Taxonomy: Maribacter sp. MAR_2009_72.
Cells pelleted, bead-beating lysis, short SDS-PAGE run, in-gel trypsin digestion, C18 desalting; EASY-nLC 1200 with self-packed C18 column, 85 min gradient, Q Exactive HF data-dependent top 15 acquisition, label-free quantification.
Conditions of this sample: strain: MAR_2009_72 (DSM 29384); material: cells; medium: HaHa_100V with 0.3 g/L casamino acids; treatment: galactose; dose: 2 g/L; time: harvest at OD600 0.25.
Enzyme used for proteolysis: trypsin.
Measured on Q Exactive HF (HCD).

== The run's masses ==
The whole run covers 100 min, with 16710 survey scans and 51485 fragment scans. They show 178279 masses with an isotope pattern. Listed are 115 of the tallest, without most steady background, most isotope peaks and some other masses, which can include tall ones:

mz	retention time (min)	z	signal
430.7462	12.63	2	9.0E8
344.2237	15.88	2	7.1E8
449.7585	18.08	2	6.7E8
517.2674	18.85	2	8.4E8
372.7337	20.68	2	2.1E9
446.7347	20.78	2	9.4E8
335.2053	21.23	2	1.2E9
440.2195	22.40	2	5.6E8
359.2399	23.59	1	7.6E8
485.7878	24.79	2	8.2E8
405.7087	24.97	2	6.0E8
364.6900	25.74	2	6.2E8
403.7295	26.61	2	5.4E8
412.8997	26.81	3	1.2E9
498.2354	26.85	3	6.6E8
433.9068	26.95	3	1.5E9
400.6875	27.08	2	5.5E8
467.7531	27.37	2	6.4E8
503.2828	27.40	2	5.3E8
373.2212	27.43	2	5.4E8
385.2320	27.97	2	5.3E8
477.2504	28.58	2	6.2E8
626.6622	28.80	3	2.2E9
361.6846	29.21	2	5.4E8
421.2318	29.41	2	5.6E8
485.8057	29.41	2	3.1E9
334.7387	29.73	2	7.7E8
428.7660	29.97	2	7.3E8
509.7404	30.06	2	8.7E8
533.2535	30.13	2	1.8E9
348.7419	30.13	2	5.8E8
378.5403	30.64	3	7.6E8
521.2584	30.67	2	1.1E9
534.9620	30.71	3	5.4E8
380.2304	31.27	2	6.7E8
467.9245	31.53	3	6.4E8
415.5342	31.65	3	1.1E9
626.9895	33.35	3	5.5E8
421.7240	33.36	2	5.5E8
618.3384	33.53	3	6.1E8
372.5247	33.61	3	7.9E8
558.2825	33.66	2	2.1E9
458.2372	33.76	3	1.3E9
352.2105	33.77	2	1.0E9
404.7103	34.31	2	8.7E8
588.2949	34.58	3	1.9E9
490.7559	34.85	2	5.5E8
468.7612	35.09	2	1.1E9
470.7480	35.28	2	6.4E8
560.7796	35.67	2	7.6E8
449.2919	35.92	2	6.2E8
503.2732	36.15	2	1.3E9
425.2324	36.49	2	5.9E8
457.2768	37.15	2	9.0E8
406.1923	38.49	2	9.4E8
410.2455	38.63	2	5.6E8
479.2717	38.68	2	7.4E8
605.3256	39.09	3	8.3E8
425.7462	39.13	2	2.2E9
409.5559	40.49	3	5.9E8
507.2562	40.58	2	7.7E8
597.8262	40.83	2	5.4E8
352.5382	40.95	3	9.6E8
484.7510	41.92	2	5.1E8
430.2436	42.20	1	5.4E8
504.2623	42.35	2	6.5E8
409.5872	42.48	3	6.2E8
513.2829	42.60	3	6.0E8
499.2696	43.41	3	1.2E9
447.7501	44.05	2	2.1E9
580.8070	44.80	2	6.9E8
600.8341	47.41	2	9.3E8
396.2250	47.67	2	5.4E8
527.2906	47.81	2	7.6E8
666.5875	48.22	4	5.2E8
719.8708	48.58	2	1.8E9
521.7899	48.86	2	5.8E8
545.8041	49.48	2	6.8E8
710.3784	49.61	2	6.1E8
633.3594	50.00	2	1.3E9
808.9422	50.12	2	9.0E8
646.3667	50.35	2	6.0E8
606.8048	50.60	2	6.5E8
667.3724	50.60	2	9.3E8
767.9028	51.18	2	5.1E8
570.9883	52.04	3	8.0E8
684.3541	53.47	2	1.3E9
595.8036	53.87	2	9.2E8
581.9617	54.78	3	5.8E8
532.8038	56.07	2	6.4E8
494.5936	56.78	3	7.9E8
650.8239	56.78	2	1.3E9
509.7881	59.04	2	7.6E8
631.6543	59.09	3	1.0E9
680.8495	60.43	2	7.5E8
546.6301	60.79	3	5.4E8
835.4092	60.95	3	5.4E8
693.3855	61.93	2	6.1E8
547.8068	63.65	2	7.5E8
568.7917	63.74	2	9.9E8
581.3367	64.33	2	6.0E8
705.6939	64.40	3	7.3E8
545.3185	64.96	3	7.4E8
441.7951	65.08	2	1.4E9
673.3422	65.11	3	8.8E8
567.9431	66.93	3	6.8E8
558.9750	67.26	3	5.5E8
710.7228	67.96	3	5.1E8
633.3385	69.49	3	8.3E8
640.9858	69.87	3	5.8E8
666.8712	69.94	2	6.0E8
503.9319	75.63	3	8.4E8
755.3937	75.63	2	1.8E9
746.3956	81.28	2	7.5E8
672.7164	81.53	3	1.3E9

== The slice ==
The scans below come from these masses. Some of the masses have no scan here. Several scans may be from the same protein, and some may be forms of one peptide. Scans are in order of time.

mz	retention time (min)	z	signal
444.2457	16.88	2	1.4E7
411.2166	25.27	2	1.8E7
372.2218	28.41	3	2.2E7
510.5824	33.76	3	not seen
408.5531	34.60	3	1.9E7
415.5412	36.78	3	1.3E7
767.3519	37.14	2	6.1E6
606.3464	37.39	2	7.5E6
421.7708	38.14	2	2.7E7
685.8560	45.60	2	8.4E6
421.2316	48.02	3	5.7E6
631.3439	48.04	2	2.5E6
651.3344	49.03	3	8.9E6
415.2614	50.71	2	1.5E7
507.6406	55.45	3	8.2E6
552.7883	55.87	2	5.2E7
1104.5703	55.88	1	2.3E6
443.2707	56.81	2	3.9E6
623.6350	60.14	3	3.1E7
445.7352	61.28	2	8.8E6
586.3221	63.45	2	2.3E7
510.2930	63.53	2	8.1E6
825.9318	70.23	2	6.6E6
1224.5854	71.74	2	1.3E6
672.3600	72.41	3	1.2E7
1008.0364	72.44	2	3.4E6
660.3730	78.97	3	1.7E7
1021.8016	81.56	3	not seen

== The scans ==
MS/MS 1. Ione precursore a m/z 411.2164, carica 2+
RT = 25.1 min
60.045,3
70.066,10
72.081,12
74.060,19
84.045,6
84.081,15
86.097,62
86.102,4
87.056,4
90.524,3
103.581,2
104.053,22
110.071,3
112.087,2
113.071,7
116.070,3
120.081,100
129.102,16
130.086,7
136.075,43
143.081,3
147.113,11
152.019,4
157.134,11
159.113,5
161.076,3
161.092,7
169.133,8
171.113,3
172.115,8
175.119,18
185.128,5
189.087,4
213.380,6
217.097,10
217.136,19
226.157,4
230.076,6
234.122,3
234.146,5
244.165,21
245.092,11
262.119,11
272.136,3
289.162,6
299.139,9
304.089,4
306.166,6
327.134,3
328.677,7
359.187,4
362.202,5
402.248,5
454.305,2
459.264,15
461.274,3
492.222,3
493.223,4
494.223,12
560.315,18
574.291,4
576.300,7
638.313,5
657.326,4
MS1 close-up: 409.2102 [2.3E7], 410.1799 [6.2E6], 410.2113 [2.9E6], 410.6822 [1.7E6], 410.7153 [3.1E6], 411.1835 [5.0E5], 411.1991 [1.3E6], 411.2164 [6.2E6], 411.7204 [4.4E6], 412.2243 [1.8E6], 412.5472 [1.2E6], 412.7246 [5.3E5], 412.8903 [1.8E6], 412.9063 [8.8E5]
Best candidate: FNTGLNR
Reliability: 0.99
Protein: Alanine racemase (SAMN05192545_3524, A0ABY0UY39, Maribacter dokdonensis)
Identified fragments: 175.119 -> y1; 289.162 -> y2; 402.248 -> y3; 459.264 -> y4; 560.315 -> y5; 262.119 -> b2; 272.136 -> y2-NH3; 657.326 -> y6-NH3; 328.677 -> y6-H2O(2+); 245.092 -> b2-NH3; 234.122 -> a2; 74.060 -> imm T; 86.097 -> imm L/I; 87.056 -> imm N; 112.087 -> imm R-NH3; 120.081 -> imm F

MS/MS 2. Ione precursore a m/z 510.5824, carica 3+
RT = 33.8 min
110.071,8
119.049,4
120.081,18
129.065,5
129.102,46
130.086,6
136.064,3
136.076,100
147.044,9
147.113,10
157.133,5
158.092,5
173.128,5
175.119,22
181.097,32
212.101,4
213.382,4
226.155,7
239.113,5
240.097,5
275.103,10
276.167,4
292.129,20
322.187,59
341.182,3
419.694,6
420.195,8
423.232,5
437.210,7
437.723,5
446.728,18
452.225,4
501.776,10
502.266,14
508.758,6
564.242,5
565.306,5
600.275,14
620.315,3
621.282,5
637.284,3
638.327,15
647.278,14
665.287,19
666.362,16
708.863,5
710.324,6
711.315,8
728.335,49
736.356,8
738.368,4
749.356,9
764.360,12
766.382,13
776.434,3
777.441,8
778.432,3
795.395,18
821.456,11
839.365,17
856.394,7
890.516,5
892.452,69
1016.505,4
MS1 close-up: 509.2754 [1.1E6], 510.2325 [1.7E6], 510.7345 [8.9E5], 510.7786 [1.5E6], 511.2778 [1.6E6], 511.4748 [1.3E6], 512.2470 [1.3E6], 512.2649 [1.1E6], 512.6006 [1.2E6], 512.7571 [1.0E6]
Best candidate: DREYTVQQSFTR
Reliability: 0.95
Protein: DNA recombination protein RmuC (CJ263_17695, A0A223V9B7, Maribacter cobaltidurans)
Identified fragments: 175.119 -> y1; 276.167 -> y2; 423.232 -> y3; 638.327 -> y5; 766.382 -> y6; 564.242 -> b4; 665.287 -> b5; 764.360 -> b6; 158.092 -> y1-NH3; 620.315 -> y5-H2O; 749.356 -> y6-NH3; 647.278 -> b5-H2O; 120.081 -> imm F; 136.076 -> imm Y

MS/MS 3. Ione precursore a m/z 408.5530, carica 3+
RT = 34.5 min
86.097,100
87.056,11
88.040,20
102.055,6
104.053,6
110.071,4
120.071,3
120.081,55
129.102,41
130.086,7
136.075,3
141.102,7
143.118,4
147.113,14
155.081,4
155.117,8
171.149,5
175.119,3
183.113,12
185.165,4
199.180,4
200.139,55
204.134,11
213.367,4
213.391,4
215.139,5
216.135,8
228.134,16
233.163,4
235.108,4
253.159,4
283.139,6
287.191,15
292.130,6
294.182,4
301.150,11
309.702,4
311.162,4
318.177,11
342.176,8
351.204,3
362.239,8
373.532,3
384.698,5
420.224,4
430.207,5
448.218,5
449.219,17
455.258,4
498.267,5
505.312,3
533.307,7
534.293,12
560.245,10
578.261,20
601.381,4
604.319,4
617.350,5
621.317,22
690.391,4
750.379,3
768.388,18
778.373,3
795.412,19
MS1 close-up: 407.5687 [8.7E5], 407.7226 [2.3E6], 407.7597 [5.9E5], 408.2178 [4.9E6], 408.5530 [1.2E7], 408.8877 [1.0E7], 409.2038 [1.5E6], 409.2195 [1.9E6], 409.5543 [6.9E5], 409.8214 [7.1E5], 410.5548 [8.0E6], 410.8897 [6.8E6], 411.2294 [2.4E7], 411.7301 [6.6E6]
Best candidate: LKSGFLEMNGK
Reliability: 0.98
Identified fragments: 147.113 -> y1; 204.134 -> y2; 318.177 -> y3; 449.219 -> y4; 578.261 -> y5; 448.218 -> y8(2+); 533.307 -> b5; 129.102 -> y1-H2O; 130.086 -> y1-NH3; 301.150 -> y3-NH3; 560.245 -> y5-H2O; 505.312 -> a5; 292.130 -> int(SGF); 420.224 -> int(KSGF); 86.097 -> imm L/I; 87.056 -> imm N; 102.055 -> imm E; 104.053 -> imm M; 120.081 -> imm F
Likely interfering peptide: NINLFSGDSKK, charge 3, m/z 408.22; its peaks: 228.134 -> b2; 342.176 -> b3; 362.239 -> y3; 455.258 -> b4; 621.317 -> y6; 768.388 -> y7

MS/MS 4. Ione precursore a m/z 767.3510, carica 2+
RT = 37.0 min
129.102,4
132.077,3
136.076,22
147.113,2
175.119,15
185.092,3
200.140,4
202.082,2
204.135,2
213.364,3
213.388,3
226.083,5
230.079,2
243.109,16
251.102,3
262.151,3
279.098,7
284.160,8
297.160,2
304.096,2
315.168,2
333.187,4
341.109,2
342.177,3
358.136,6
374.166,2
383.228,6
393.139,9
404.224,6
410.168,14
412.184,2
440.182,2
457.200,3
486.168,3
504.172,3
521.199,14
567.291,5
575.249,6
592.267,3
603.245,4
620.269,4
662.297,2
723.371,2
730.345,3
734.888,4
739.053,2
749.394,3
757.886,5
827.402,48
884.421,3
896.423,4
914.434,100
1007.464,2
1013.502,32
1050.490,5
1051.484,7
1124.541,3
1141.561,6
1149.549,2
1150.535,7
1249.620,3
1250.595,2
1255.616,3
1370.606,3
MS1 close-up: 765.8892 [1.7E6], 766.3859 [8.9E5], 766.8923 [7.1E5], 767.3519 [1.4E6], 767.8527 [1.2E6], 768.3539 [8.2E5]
Best candidate: YDNQVSPYYAASR
Reliability: 0.99
Protein: Acetyl-CoA carboxylase, carboxyltransferase component (SAMN05192540_2610, A0A1H4QLB3, Maribacter dokdonensis)
Identified fragments: 175.119 -> y1; 262.151 -> y2; 333.187 -> y3; 404.224 -> y4; 567.291 -> y5; 730.345 -> y6; 827.402 -> y7; 914.434 -> y8; 1013.502 -> y9; 1141.561 -> y10; 1255.616 -> y11; 279.098 -> b2; 393.139 -> b3; 521.199 -> b4; 620.269 -> b5; 896.423 -> y8-H2O; 1124.541 -> y10-NH3; 504.172 -> b4-NH3; 603.245 -> b5-NH3; 251.102 -> a2; 592.267 -> a5; 185.092 -> int(SP); 202.082 -> int(DN-CO); 230.079 -> int(DN); 243.109 -> int(NQ); 284.160 -> int(VSP); 315.168 -> int(QVS); 342.177 -> int(NQV); 358.136 -> int(DNQ); 457.200 -> int(DNQV); 136.076 -> imm Y

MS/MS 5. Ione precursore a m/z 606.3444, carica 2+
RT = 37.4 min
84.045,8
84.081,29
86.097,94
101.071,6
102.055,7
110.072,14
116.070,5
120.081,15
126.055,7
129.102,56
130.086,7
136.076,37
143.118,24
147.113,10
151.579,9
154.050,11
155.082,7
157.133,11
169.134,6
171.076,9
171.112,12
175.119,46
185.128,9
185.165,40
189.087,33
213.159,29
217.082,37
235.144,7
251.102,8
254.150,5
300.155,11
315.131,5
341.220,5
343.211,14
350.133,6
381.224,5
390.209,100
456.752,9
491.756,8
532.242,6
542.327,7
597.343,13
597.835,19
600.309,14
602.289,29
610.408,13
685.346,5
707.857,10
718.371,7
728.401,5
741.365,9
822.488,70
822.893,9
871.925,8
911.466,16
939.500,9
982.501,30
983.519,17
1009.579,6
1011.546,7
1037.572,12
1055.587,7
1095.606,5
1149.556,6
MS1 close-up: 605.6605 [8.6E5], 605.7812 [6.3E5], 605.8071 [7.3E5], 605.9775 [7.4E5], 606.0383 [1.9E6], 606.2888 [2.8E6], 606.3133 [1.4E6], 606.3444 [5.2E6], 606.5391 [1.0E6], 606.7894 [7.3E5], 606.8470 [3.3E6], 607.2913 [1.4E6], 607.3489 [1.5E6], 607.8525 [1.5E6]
Best candidate: VLAGLRPDSQR
Reliability: 0.98
Identified fragments: 175.119 -> y1; 390.209 -> y3; 602.289 -> y5; 213.159 -> b2; 341.220 -> b4; 610.408 -> b6; 822.488 -> b8; 1037.572 -> b10; 741.365 -> y6-NH3; 911.466 -> y8-NH3; 982.501 -> y9-NH3; 491.756 -> y9-NH3(2+); 185.165 -> a2; 1009.579 -> a10; 597.343 -> precursor-H2O(2+); 597.835 -> precursor-NH3(2+); 143.118 -> int(GL-CO); 157.133 -> int(LA-CO); 171.112 -> int(GL); 185.128 -> int(LA); 84.045 -> imm Q-NH3; 86.097 -> imm L/I; 101.071 -> imm Q

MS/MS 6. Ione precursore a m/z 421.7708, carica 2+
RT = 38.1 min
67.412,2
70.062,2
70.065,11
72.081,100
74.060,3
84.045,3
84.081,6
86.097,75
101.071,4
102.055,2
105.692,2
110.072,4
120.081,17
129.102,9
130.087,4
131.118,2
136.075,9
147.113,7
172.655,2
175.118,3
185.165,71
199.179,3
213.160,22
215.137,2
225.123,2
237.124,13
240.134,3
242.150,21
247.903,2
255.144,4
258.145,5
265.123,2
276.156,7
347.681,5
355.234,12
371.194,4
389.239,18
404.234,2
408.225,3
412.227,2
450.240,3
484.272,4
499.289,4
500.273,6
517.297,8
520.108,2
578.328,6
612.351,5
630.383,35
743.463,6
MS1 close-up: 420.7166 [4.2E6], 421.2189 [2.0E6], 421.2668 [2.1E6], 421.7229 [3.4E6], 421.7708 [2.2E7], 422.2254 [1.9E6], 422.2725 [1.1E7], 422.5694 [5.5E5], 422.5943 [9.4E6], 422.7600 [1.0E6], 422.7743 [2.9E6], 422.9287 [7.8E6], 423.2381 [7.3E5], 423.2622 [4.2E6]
Best candidate: VLLQIEK
Reliability: 0.99
Protein: Acetyl-CoA carboxylase, carboxyltransferase component (SAMN05192540_2610, A0A1H4QLB3, Maribacter dokdonensis)
Identified fragments: 147.113 -> y1; 276.156 -> y2; 389.239 -> y3; 517.297 -> y4; 630.383 -> y5; 743.463 -> y6; 213.160 -> b2; 129.102 -> y1-H2O; 130.087 -> y1-NH3; 258.145 -> y2-H2O; 499.289 -> y4-H2O; 500.273 -> y4-NH3; 185.165 -> a2; 242.150 -> int(LQ); 355.234 -> int(LLQ); 371.194 -> int(QIE); 72.081 -> imm V; 84.045 -> imm E-H2O; 84.081 -> imm K-NH3; 86.097 -> imm L/I; 101.071 -> imm Q; 102.055 -> imm E

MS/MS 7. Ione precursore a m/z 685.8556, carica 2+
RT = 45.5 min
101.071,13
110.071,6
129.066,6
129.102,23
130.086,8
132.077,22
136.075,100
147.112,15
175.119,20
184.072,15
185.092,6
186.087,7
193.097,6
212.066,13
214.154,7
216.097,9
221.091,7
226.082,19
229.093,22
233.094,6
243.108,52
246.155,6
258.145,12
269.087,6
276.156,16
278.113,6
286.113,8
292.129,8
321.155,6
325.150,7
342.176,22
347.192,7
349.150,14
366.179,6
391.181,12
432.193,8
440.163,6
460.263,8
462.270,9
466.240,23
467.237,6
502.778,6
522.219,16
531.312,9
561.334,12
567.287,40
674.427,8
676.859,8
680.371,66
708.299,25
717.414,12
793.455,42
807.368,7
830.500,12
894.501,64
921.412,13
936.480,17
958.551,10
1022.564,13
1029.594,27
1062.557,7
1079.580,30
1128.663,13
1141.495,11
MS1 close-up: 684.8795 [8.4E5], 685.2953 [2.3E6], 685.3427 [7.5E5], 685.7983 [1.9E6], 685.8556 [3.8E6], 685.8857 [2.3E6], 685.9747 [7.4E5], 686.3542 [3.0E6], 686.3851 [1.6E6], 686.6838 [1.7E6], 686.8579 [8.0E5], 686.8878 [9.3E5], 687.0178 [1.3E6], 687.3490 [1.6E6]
Best candidate: AGYGQTILTGYAR
Reliability: 0.99
Protein: Acetyl-CoA carboxylase, carboxyltransferase component (SAMN05192540_2610, A0A1H4QLB3, Maribacter dokdonensis)
Identified fragments: 175.119 -> y1; 246.155 -> y2; 466.240 -> y4; 567.287 -> y5; 680.371 -> y6; 793.455 -> y7; 894.501 -> y8; 1022.564 -> y9; 1079.580 -> y10; 129.066 -> b2; 292.129 -> b3; 349.150 -> b4; 502.778 -> y9-H2O(2+); 1062.557 -> y10-NH3; 101.071 -> a2; 321.155 -> a4; 186.087 -> int(GQ); 193.097 -> int(GY-CO); 221.091 -> int(GY); 278.113 -> int(GYG); 136.075 -> imm Y
Likely interfering peptide: NQVAQLSVAIAEK, charge 2, m/z 685.88; its peaks: 147.112 -> y1; 243.108 -> b2; 276.156 -> y2; 342.176 -> b3; 347.192 -> y3; 531.312 -> y5; 717.414 -> y7; 830.500 -> y8; 958.551 -> y9; 1029.594 -> y10; 1128.663 -> y11

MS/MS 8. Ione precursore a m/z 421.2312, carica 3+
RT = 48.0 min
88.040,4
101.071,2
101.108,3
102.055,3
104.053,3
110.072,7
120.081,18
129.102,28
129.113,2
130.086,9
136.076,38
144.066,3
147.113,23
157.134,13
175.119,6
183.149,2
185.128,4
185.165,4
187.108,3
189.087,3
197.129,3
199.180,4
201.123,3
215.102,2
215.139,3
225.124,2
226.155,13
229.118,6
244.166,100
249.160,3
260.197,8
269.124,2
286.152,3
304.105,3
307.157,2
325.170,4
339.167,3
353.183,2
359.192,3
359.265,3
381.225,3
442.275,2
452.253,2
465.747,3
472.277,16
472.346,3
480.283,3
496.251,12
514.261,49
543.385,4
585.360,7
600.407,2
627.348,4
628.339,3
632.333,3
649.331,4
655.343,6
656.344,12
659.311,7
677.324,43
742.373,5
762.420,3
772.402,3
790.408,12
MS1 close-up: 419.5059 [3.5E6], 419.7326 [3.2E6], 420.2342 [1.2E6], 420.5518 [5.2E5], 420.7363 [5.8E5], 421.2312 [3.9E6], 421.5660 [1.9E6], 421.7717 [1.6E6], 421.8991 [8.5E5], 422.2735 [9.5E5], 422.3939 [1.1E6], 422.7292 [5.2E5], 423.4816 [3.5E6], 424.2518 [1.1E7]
Best candidate: ERIDYLLDPK
Reliability: 0.99
Protein: a variant or close relative of Acetyl-CoA carboxylase, carboxyltransferase component (SAMN05192540_2610, A0A1H4QLB3, Maribacter dokdonensis)
Identified fragments: 147.113 -> y1; 244.166 -> y2; 359.192 -> y3; 472.277 -> y4; 585.360 -> y5; 286.152 -> b2; 514.261 -> b4; 677.324 -> b5; 339.167 -> b5(2+); 790.408 -> b6; 452.253 -> b7(2+); 129.102 -> y1-H2O; 130.086 -> y1-NH3; 226.155 -> y2-H2O; 269.124 -> b2-NH3; 381.225 -> b3-H2O; 496.251 -> b4-H2O; 659.311 -> b5-H2O; 772.402 -> b6-H2O; 102.055 -> a1; 649.331 -> a5; 762.420 -> a6; 201.123 -> int(ID-CO); 229.118 -> int(ID); 88.040 -> imm D; 101.108 -> imm K; 129.113 -> imm R; 136.076 -> imm Y

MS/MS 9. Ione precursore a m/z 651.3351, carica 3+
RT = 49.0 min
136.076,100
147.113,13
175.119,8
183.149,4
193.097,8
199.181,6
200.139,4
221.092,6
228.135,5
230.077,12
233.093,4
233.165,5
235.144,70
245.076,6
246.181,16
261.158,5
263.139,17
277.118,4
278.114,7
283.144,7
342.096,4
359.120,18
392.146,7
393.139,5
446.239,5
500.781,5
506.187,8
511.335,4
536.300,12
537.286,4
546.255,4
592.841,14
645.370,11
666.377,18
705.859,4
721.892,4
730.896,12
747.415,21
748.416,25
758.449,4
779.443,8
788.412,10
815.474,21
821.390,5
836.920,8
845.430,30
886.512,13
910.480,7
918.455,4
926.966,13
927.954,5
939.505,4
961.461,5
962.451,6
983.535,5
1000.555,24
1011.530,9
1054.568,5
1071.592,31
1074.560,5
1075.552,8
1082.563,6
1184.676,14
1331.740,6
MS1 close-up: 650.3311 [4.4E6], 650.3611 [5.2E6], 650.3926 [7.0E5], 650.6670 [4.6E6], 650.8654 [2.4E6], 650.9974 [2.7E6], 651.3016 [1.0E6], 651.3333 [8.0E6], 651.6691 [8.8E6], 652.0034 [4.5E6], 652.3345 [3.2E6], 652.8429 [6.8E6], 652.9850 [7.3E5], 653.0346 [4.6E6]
Best candidate: VYNDEFLANAGIGRGEVK
Reliability: 0.99
Identified fragments: 147.113 -> y1; 246.181 -> y2; 645.370 -> y6; 758.449 -> y7; 815.474 -> y8; 886.512 -> y9; 1000.555 -> y10; 500.781 -> y10(2+); 1071.592 -> y11; 536.300 -> y11(2+); 1184.676 -> y12; 592.841 -> y12(2+); 1331.740 -> y13; 666.377 -> y13(2+); 730.896 -> y14(2+); 788.412 -> y15(2+); 845.430 -> y16(2+); 926.966 -> y17(2+); 263.139 -> b2; 983.535 -> y10-NH3; 1054.568 -> y11-NH3; 721.892 -> y14-H2O(2+); 836.920 -> y16-NH3(2+); 918.455 -> y17-NH3(2+); 235.144 -> a2; 228.135 -> int(GIG); 230.077 -> int(ND); 233.165 -> int(FL-CO); 245.076 -> int(DE); 261.158 -> int(FL); 277.118 -> int(EF); 278.114 -> int(YN); 359.120 -> int(NDE); 392.146 -> int(DEF); 393.139 -> int(YND); 446.239 -> int(FLAN); 506.187 -> int(NDEF); 136.076 -> imm Y

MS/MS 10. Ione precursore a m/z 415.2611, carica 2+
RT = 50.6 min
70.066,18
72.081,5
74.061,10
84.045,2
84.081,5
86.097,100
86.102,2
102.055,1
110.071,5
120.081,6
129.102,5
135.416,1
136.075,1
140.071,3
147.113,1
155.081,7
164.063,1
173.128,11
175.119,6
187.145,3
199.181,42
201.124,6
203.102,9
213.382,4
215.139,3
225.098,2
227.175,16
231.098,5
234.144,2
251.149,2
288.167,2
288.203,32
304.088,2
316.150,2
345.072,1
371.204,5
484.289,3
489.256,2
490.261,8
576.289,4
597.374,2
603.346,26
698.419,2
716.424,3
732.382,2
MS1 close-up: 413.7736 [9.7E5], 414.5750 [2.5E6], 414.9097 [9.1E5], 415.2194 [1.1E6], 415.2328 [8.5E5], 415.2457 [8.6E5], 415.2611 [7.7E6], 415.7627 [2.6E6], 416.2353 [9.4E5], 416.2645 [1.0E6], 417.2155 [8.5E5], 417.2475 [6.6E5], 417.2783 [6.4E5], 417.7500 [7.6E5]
Best candidate: LLLSDLR
Reliability: 0.95
Protein: Acetyl-CoA carboxylase, carboxyltransferase component (SAMN05192540_2610, A0A1H4QLB3, Maribacter dokdonensis)
Identified fragments: 175.119 -> y1; 288.203 -> y2; 490.261 -> y4; 603.346 -> y5; 716.424 -> y6; 227.175 -> b2; 698.419 -> y6-H2O; 199.181 -> a2; 173.128 -> int(LS-CO); 201.124 -> int(LS); 316.150 -> int(LSD); 86.097 -> imm L/I

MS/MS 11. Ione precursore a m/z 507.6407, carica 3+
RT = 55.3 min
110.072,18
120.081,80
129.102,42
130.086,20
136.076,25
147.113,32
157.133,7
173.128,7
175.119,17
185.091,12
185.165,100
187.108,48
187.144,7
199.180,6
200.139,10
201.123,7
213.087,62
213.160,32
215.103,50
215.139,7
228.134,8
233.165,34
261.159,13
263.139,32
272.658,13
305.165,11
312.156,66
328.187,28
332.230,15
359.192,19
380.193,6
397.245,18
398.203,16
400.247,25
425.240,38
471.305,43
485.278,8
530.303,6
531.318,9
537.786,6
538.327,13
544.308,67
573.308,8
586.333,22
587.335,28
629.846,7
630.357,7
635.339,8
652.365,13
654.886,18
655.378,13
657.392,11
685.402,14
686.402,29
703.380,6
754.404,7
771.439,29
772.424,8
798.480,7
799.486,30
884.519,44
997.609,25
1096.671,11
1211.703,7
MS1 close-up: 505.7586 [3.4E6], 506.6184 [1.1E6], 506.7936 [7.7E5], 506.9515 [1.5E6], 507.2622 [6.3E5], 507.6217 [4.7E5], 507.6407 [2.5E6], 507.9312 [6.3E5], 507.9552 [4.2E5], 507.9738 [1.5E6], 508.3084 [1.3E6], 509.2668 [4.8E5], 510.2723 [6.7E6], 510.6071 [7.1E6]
Best candidate: VLPDVIINLPDGKK
Reliability: 0.99
Protein: DNA recombination protein RmuC (CJ263_17695, A0A223V9B7, Maribacter cobaltidurans)
Identified fragments: 147.113 -> y1; 332.230 -> y3; 544.308 -> y5; 272.658 -> y5(2+); 657.392 -> y6; 771.439 -> y7; 884.519 -> y8; 997.609 -> y9; 1096.671 -> y10; 1211.703 -> y11; 654.886 -> y12(2+); 213.160 -> b2; 425.240 -> b4; 129.102 -> y1-H2O; 130.086 -> y1-NH3; 754.404 -> y7-NH3; 185.165 -> a2; 397.245 -> a4; 312.156 -> int(PDV); 328.187 -> int(DVI); 398.203 -> int(PDGK); 538.327 -> int(PDVII); 652.365 -> int(PDVIIN)

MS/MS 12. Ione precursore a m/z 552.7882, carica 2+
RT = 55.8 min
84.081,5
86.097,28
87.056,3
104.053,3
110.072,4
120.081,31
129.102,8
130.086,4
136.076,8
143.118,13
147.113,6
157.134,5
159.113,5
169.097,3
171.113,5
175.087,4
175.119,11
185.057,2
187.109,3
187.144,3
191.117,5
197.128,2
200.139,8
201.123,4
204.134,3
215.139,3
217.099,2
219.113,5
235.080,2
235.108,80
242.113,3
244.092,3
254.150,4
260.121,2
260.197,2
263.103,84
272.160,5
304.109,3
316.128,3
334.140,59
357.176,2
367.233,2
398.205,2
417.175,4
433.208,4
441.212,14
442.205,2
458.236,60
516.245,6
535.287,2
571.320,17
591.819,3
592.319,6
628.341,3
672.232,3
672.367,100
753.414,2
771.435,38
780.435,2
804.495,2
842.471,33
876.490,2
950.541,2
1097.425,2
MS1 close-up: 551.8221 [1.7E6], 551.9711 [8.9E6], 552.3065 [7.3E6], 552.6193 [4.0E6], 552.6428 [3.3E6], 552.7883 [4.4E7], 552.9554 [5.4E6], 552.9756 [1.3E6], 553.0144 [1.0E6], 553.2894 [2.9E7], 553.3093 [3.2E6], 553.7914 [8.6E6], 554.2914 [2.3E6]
Best candidate: DFAVTIPGER
Reliability: 0.99
Identified fragments: 175.119 -> y1; 458.236 -> y4; 571.320 -> y5; 672.367 -> y6; 771.435 -> y7; 842.471 -> y8; 263.103 -> b2; 334.140 -> b3; 433.208 -> b4; 441.212 -> y4-NH3; 316.128 -> b3-H2O; 516.245 -> b5-H2O; 235.108 -> a2; 143.118 -> int(AV-CO); 171.113 -> int(AV); 187.144 -> int(TI-CO); 191.117 -> int(FA-CO); 197.128 -> int(TI-H2O); 201.123 -> int(VT); 215.139 -> int(TI); 219.113 -> int(FA); 254.150 -> int(AVT-H2O); 272.160 -> int(AVT); 86.097 -> imm L/I; 120.081 -> imm F

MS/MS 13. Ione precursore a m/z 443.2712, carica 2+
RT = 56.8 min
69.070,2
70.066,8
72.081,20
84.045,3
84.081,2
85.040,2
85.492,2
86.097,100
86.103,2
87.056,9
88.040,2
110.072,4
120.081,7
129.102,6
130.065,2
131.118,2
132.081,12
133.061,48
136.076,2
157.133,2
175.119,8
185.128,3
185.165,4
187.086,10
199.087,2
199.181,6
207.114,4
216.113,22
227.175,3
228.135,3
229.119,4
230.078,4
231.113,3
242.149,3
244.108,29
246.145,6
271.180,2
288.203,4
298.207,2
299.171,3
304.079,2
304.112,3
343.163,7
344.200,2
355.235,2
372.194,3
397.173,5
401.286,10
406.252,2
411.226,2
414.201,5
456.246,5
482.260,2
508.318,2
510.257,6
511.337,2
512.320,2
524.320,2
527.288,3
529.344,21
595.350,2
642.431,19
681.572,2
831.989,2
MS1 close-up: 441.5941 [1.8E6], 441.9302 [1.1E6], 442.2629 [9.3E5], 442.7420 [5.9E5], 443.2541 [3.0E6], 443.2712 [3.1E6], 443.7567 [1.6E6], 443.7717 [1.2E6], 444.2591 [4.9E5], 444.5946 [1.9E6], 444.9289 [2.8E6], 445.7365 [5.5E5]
Best candidate: GWIQLIR
Reliability: 0.99
Protein: Gliding motility-associated C-terminal domain-containing protein (SAMN05192545_2757, A0ABY0URR7, Maribacter dokdonensis)
Identified fragments: 175.119 -> y1; 288.203 -> y2; 401.286 -> y3; 529.344 -> y4; 642.431 -> y5; 244.108 -> b2; 511.337 -> y4-H2O; 512.320 -> y4-NH3; 216.113 -> a2; 199.181 -> int(LI-CO); 227.175 -> int(LI); 242.149 -> int(IQ); 355.235 -> int(IQL); 84.045 -> imm Q-NH3; 86.097 -> imm L/I

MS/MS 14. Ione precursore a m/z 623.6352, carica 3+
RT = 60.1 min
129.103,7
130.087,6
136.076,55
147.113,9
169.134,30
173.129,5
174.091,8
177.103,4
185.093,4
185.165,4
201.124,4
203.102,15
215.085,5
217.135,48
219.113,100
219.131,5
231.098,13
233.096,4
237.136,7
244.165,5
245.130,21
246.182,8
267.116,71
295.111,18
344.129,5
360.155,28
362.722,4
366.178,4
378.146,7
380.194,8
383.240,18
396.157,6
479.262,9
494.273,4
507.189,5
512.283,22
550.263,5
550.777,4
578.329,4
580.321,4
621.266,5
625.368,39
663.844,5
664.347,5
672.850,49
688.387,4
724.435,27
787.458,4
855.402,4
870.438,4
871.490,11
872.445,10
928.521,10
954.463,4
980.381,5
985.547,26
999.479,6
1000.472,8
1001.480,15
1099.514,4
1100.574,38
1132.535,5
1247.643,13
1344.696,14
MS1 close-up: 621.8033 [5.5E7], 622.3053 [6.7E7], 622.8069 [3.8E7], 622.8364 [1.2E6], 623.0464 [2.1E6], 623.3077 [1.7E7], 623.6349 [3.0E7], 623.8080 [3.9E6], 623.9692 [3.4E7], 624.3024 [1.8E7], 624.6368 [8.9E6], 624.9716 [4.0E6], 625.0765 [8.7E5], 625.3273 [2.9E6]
Best candidate: YMTEPFDGGFVIEHVK
Reliability: 0.99
Identified fragments: 147.113 -> y1; 246.182 -> y2; 383.240 -> y3; 512.283 -> y4; 625.368 -> y5; 724.435 -> y6; 362.722 -> y6(2+); 928.521 -> y8; 985.547 -> y9; 1100.574 -> y10; 1247.643 -> y11; 1344.696 -> y12; 672.850 -> y12(2+); 295.111 -> b2; 396.157 -> b3; 129.103 -> y1-H2O; 130.087 -> y1-NH3; 494.273 -> y4-H2O; 663.844 -> y12-H2O(2+); 378.146 -> b3-H2O; 507.189 -> b4-H2O; 980.381 -> b9-H2O; 267.116 -> a2; 203.102 -> int(TE-CO); 215.085 -> int(MT-H2O); 217.135 -> int(PF-CO); 231.098 -> int(TE); 233.096 -> int(MT); 237.136 -> int(HV); 245.130 -> int(PF); 360.155 -> int(PFD); 366.178 -> int(EHV); 380.194 -> int(IEH); 479.262 -> int(VIEH); 621.266 -> int(PFDGGF); 136.076 -> imm Y; 664.347 -> y12-H2O(2+) iso1

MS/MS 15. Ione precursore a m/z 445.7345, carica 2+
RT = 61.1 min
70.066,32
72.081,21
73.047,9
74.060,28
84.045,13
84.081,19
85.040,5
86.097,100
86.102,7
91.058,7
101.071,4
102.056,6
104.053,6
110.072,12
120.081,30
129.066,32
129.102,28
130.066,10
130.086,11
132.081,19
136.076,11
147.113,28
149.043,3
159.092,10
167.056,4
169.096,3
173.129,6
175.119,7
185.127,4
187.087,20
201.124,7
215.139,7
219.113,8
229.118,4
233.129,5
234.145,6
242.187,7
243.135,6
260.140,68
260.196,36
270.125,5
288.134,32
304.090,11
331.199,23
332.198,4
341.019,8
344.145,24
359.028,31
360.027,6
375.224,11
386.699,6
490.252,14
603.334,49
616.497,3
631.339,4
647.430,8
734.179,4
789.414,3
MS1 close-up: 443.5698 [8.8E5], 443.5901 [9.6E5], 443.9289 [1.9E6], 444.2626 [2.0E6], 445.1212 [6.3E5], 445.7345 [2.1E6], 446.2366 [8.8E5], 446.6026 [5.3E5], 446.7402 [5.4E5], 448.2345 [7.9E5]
Best candidate: TWLDDLK
Reliability: 0.99
Identified fragments: 147.113 -> y1; 260.196 -> y2; 375.224 -> y3; 490.252 -> y4; 603.334 -> y5; 789.414 -> y6; 288.134 -> b2; 129.102 -> y1-H2O; 130.086 -> y1-NH3; 242.187 -> y2-H2O; 386.699 -> y6-NH3(2+); 270.125 -> b2-H2O; 74.060 -> a1; 260.140 -> a2; 201.124 -> int(LD-CO); 229.118 -> int(LD); 344.145 -> int(LDD); 84.081 -> imm K-NH3; 86.097 -> imm L/I; 159.092 -> imm W

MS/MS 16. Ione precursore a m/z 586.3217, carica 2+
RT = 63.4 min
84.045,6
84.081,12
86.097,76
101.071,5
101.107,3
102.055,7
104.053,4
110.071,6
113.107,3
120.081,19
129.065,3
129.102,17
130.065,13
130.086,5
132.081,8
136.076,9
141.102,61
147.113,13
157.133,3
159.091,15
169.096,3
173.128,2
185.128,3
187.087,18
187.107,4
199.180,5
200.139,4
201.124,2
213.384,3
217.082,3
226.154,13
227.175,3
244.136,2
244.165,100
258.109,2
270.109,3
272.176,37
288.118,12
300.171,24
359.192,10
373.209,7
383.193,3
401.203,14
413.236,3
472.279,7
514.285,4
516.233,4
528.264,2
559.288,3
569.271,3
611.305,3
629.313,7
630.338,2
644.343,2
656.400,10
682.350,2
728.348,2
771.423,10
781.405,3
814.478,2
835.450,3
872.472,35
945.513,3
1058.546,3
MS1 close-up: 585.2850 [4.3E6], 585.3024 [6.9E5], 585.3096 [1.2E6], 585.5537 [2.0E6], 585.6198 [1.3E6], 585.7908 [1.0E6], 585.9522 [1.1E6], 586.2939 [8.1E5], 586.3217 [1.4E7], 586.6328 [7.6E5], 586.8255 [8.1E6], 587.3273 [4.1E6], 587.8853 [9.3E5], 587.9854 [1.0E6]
Best candidate: LWTDAIIDPK
Reliability: 0.99
Protein: Acetyl-CoA carboxylase, carboxyltransferase component (SAMN05192540_2610, A0A1H4QLB3, Maribacter dokdonensis)
Identified fragments: 147.113 -> y1; 244.165 -> y2; 359.192 -> y3; 472.279 -> y4; 656.400 -> y6; 771.423 -> y7; 872.472 -> y8; 1058.546 -> y9; 300.171 -> b2; 129.102 -> y1-H2O; 130.086 -> y1-NH3; 226.154 -> y2-H2O; 569.271 -> b5-H2O; 682.350 -> b6-H2O; 272.176 -> a2; 157.133 -> int(AI-CO); 185.128 -> int(AI); 199.180 -> int(II-CO); 217.082 -> int(TD); 227.175 -> int(II); 270.109 -> int(TDA-H2O); 288.118 -> int(TDA); 401.203 -> int(TDAI); 413.236 -> int(DAII); 84.081 -> imm K-NH3; 86.097 -> imm L/I; 101.107 -> imm K; 159.091 -> imm W

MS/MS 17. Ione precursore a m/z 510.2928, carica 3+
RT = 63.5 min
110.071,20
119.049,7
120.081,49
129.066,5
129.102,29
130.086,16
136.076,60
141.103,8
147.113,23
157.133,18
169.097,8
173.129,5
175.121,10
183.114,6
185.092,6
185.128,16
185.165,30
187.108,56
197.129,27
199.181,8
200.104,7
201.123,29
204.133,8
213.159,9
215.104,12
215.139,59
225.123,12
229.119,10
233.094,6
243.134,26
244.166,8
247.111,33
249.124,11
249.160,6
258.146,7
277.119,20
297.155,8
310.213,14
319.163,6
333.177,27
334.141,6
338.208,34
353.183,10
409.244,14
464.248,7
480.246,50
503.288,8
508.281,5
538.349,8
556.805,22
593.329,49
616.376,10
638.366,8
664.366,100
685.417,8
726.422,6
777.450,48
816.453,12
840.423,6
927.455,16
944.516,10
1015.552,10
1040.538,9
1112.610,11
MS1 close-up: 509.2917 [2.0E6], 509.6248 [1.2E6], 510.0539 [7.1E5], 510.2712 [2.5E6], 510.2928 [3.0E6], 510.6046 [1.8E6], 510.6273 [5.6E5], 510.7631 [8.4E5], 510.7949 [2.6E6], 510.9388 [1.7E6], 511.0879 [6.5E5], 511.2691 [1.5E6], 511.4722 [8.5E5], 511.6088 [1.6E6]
Best candidate: KNLRAQEIAIENK with an M+2 precursor
Reliability: 0.40
Other contenders: KN[Deamidated]LRAQEIAIENK with an M+1 precursor, 0.05; something else, 0.55
The extra dalton could be deamidation or an isotope peak.
Protein: a variant or close relative of Acetyl-CoA carboxylase, carboxyltransferase component (SAMN05192540_2610, A0A1H4QLB3, Maribacter dokdonensis), if the peptide is right
Identified fragments, assuming the first: 147.113 -> y1; 503.288 -> y4; 816.453 -> y7; 944.516 -> y8; 1015.552 -> y9; 508.281 -> y9(2+); 129.102 -> y1-H2O; 130.086 -> y1-NH3; 464.248 -> y8-NH3(2+)

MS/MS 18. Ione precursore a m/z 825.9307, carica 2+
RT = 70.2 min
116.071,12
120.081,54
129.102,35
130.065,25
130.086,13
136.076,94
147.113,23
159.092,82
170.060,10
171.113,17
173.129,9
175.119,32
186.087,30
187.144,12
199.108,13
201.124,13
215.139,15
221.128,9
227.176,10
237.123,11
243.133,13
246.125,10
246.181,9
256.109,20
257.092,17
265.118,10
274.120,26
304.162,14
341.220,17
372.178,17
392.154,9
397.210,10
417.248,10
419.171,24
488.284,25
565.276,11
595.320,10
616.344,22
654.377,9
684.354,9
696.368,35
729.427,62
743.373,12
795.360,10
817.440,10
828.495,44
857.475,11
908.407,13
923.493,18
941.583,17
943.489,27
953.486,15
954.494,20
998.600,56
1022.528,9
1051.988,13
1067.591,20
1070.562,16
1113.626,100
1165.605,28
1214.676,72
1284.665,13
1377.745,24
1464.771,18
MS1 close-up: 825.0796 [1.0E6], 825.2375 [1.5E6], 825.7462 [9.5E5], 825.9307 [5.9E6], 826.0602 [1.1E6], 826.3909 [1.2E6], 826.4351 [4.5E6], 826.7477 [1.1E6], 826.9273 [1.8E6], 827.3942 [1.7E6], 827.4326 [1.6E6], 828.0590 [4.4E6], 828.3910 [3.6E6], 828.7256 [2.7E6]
Best candidate: WSYTN[Deamidated]GLVLQAIER
Reliability: 0.99
Identified fragments: 175.119 -> y1; 304.162 -> y2; 417.248 -> y3; 488.284 -> y4; 616.344 -> y5; 729.427 -> y6; 828.495 -> y7; 941.583 -> y8; 998.600 -> y9; 1113.626 -> y10; 1214.676 -> y11; 1377.745 -> y12; 1464.771 -> y13; 274.120 -> b2; 256.109 -> b2-H2O; 419.171 -> b3-H2O; 246.125 -> a2; 171.113 -> int(GL); 215.139 -> int(IE-CO); 237.123 -> int(YT-CO); 243.133 -> int(IE); 265.118 -> int(YT); 341.220 -> int(VLQ); 136.076 -> imm Y; 159.092 -> imm W

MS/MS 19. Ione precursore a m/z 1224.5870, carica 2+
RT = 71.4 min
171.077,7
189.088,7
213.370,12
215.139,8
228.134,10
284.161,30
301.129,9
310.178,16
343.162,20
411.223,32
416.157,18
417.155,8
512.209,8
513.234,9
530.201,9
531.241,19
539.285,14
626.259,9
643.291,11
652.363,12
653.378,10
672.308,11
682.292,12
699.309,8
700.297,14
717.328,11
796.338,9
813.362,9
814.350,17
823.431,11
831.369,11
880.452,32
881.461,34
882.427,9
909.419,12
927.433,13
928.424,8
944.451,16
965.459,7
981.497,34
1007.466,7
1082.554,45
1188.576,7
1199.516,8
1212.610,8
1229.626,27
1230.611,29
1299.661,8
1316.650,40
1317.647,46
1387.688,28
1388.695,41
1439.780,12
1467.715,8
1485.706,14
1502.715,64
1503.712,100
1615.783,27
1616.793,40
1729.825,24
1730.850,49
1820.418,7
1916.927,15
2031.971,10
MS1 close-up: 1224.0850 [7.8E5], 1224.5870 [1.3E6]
Best candidate: no confident match
A peptide near this m/z would explain some peaks: STINDWNIDASFTTGGNLQTYK, charge 2, m/z 1223.59; its peaks: 189.088 -> b2; 310.178 -> y2; 411.223 -> y3; 531.241 -> b5; 539.285 -> y4; 652.363 -> y5; 823.431 -> y7; 831.369 -> b7; 880.452 -> y8; 944.451 -> b8; 981.497 -> y9; 1082.554 -> y10; 1316.650 -> y12; 1387.688 -> y13; 1502.715 -> y14

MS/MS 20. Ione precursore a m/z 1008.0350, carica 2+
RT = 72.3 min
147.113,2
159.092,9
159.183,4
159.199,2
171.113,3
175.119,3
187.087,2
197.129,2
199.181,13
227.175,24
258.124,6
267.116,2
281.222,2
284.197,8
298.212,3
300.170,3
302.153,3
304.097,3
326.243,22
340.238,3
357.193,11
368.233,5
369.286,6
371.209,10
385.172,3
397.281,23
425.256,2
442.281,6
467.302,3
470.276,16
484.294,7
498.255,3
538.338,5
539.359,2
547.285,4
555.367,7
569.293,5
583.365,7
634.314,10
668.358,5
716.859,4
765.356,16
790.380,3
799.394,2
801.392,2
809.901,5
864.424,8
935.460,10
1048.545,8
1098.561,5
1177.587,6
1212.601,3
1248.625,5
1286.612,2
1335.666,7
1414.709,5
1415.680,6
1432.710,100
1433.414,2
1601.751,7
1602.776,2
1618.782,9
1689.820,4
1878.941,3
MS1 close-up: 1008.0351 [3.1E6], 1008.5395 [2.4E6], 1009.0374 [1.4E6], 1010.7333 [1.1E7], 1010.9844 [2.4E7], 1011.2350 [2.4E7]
Best candidate: LIVAWPSAELAVMSGNSAAK
Reliability: 0.99
Protein: Acetyl-CoA carboxylase, carboxyltransferase component (SAMN05192540_2610, A0A1H4QLB3, Maribacter dokdonensis)
Identified fragments: 147.113 -> y1; 547.285 -> y6; 634.314 -> y7; 765.356 -> y8; 864.424 -> y9; 935.460 -> y10; 1048.545 -> y11; 1177.587 -> y12; 1248.625 -> y13; 1335.666 -> y14; 1432.710 -> y15; 716.859 -> y15(2+); 1618.782 -> y16; 809.901 -> y16(2+); 1689.820 -> y17; 227.175 -> b2; 326.243 -> b3; 397.281 -> b4; 583.365 -> b5; 1414.709 -> y15-H2O; 1415.680 -> y15-NH3; 1601.751 -> y16-NH3; 801.392 -> y16-NH3(2+); 199.181 -> a2; 369.286 -> a4; 555.367 -> a5; 171.113 -> int(VA); 258.124 -> int(AW); 284.197 -> int(IVA); 302.153 -> int(AVM); 357.193 -> int(VAW); 385.172 -> int(PSAE); 470.276 -> int(IVAW); 498.255 -> int(PSAEL); 569.293 -> int(PSAELA); 159.092 -> imm W

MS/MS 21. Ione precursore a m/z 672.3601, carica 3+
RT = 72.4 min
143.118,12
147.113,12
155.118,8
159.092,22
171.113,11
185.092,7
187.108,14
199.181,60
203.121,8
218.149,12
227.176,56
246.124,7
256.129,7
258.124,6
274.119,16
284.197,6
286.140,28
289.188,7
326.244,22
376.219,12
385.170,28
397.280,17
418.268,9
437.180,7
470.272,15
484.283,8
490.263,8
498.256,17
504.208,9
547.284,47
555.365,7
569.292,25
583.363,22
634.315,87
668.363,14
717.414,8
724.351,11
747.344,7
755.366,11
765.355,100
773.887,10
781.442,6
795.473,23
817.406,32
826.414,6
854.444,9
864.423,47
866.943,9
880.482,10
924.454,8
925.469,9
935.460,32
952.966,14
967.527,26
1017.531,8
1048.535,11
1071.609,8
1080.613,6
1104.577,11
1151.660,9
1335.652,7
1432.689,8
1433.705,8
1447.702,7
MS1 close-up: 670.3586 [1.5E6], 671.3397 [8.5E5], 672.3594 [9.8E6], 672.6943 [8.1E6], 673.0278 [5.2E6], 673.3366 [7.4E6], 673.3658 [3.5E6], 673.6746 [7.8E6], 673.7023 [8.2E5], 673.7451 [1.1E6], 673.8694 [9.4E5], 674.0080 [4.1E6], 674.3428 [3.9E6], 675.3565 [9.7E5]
The same neutral mass as scan 20, in a different charge state and at about the same time. Shared peaks include that scan's y1, y6, y7, y8, y9, y10, y11 and y14.
Best candidate: LIVAWPSAELAVMSGNSAAK
Reliability: 0.99
Protein: Acetyl-CoA carboxylase, carboxyltransferase component (SAMN05192540_2610, A0A1H4QLB3, Maribacter dokdonensis)
Identified fragments: 147.113 -> y1; 218.149 -> y2; 289.188 -> y3; 376.219 -> y4; 490.263 -> y5; 547.284 -> y6; 634.315 -> y7; 765.355 -> y8; 864.423 -> y9; 935.460 -> y10; 1048.535 -> y11; 1335.652 -> y14; 227.176 -> b2; 326.244 -> b3; 397.280 -> b4; 583.363 -> b5; 967.527 -> b9; 1080.613 -> b10; 747.344 -> y8-H2O; 199.181 -> a2; 555.365 -> a5; 185.092 -> int(PS); 256.129 -> int(PSA); 258.124 -> int(AW); 284.197 -> int(IVA); 385.170 -> int(PSAE); 498.256 -> int(PSAEL); 569.292 -> int(PSAELA); 159.092 -> imm W
Likely interfering peptide: LGDVSVDDLSHYAIDGTIK, charge 3, m/z 673.34; its peaks: 171.113 -> b2; 286.140 -> b3; 418.268 -> y4; 717.414 -> y7; 880.482 -> y8; 1017.531 -> y9; 1447.702 -> y13

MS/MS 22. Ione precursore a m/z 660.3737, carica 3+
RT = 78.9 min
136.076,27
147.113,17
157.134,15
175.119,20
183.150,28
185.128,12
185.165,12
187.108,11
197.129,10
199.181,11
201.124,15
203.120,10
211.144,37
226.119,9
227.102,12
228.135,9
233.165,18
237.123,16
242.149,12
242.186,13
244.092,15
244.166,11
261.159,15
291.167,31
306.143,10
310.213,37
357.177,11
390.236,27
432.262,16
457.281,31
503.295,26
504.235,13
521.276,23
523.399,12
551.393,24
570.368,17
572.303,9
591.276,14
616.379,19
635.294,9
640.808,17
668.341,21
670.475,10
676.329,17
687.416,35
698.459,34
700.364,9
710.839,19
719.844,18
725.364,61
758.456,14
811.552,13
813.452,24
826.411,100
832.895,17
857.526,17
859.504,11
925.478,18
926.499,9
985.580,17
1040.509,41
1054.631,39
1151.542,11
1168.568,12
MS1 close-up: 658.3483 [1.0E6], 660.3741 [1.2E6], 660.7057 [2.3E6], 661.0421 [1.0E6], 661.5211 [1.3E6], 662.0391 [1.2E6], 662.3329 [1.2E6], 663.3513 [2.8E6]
Best candidate: KIPLVFLQDVTGFMVGSK
Reliability: 0.99
Protein: Acetyl-CoA carboxylase, carboxyltransferase component (SAMN05192540_2610, A0A1H4QLB3, Maribacter dokdonensis)
Identified fragments: 147.113 -> y1; 291.167 -> y3; 390.236 -> y4; 521.276 -> y5; 668.341 -> y6; 725.364 -> y7; 826.411 -> y8; 925.478 -> y9; 1040.509 -> y10; 1168.568 -> y11; 242.186 -> b2; 551.393 -> b5; 698.459 -> b6; 811.552 -> b7; 1054.631 -> b9; 187.108 -> y4-NH3(2+); 1151.542 -> y11-NH3; 523.399 -> a5; 306.143 -> int(TGF); 310.213 -> int(PLV); 357.177 -> int(LQD); 457.281 -> int(PLVF); 570.368 -> int(PLVFL)

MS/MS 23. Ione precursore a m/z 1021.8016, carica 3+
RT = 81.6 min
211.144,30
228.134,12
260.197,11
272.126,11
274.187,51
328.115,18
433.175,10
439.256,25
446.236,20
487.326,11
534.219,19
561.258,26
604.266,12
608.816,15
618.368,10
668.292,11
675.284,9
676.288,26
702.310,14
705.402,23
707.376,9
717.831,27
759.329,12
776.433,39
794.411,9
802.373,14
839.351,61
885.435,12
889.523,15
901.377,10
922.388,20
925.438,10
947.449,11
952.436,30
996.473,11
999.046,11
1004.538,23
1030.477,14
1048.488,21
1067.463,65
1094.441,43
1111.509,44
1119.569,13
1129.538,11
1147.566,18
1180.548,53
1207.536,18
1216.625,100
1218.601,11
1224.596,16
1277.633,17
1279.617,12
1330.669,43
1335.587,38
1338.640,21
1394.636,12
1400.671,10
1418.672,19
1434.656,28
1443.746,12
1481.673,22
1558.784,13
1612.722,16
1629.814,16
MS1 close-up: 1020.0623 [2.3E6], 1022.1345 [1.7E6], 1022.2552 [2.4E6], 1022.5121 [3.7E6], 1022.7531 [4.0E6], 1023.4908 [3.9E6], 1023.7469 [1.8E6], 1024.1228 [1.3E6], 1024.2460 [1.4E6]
Best candidate: unknown

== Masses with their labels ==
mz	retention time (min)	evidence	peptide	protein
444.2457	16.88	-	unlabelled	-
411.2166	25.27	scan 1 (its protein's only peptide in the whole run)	FNTGLNR	Alanine racemase (A0ABY0UY39) (rests on one peptide)
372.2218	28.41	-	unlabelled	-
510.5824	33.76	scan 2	DREYTVQQSFTR	DNA recombination protein RmuC (A0A223V9B7)
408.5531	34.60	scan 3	LKSGFLEMNGK	-
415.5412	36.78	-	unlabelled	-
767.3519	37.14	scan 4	YDNQVSPYYAASR	Acetyl-CoA carboxylase, carboxyltransferase component (A0A1H4QLB3)
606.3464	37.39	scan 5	VLAGLRPDSQR	-
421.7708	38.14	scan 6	VLLQIEK	Acetyl-CoA carboxylase, carboxyltransferase component (A0A1H4QLB3)
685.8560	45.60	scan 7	AGYGQTILTGYAR	Acetyl-CoA carboxylase, carboxyltransferase component (A0A1H4QLB3)
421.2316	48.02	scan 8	ERIDYLLDPK	a variant or close relative of Acetyl-CoA carboxylase, carboxyltransferase component (A0A1H4QLB3)
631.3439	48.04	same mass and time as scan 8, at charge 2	ERIDYLLDPK	a variant or close relative of Acetyl-CoA carboxylase, carboxyltransferase component (A0A1H4QLB3)
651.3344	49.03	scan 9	VYNDEFLANAGIGRGEVK	-
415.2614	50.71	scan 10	LLLSDLR	Acetyl-CoA carboxylase, carboxyltransferase component (A0A1H4QLB3)
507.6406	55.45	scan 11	VLPDVIINLPDGKK	DNA recombination protein RmuC (A0A223V9B7)
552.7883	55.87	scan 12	DFAVTIPGER	-
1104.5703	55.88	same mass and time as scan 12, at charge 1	DFAVTIPGER	-
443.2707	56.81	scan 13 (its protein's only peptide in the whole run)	GWIQLIR	Gliding motility-associated C-terminal domain-containing protein (A0ABY0URR7) (rests on one peptide)
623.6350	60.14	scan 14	YMTEPFDGGFVIEHVK	-
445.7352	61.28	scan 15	TWLDDLK	-
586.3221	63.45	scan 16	LWTDAIIDPK	Acetyl-CoA carboxylase, carboxyltransferase component (A0A1H4QLB3)
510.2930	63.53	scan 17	KNLRAQEIAIENK with an M+2 precursor (only a guess)	a variant or close relative of Acetyl-CoA carboxylase, carboxyltransferase component (A0A1H4QLB3), if the peptide is right
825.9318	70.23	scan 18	WSYTN[Deamidated]GLVLQAIER	-
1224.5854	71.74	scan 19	unlabelled	-
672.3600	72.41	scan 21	LIVAWPSAELAVMSGNSAAK	Acetyl-CoA carboxylase, carboxyltransferase component (A0A1H4QLB3)
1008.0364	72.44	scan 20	LIVAWPSAELAVMSGNSAAK	Acetyl-CoA carboxylase, carboxyltransferase component (A0A1H4QLB3)
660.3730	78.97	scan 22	KIPLVFLQDVTGFMVGSK	Acetyl-CoA carboxylase, carboxyltransferase component (A0A1H4QLB3)
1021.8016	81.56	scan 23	unlabelled	-

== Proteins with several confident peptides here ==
- Scans 2 and 11: 2 peptides of DNA recombination protein RmuC (CJ263_17695, A0A223V9B7, Maribacter cobaltidurans). These scans cover residues 215-226 and 232-245 of its 450 residues.
- Scans 4, 6, 7, 8, 10, 16, 20, 21 and 22: 8 peptides of Acetyl-CoA carboxylase, carboxyltransferase component (SAMN05192540_2610, A0A1H4QLB3, Maribacter dokdonensis) or of its close relatives. Scan 17 may belong here too.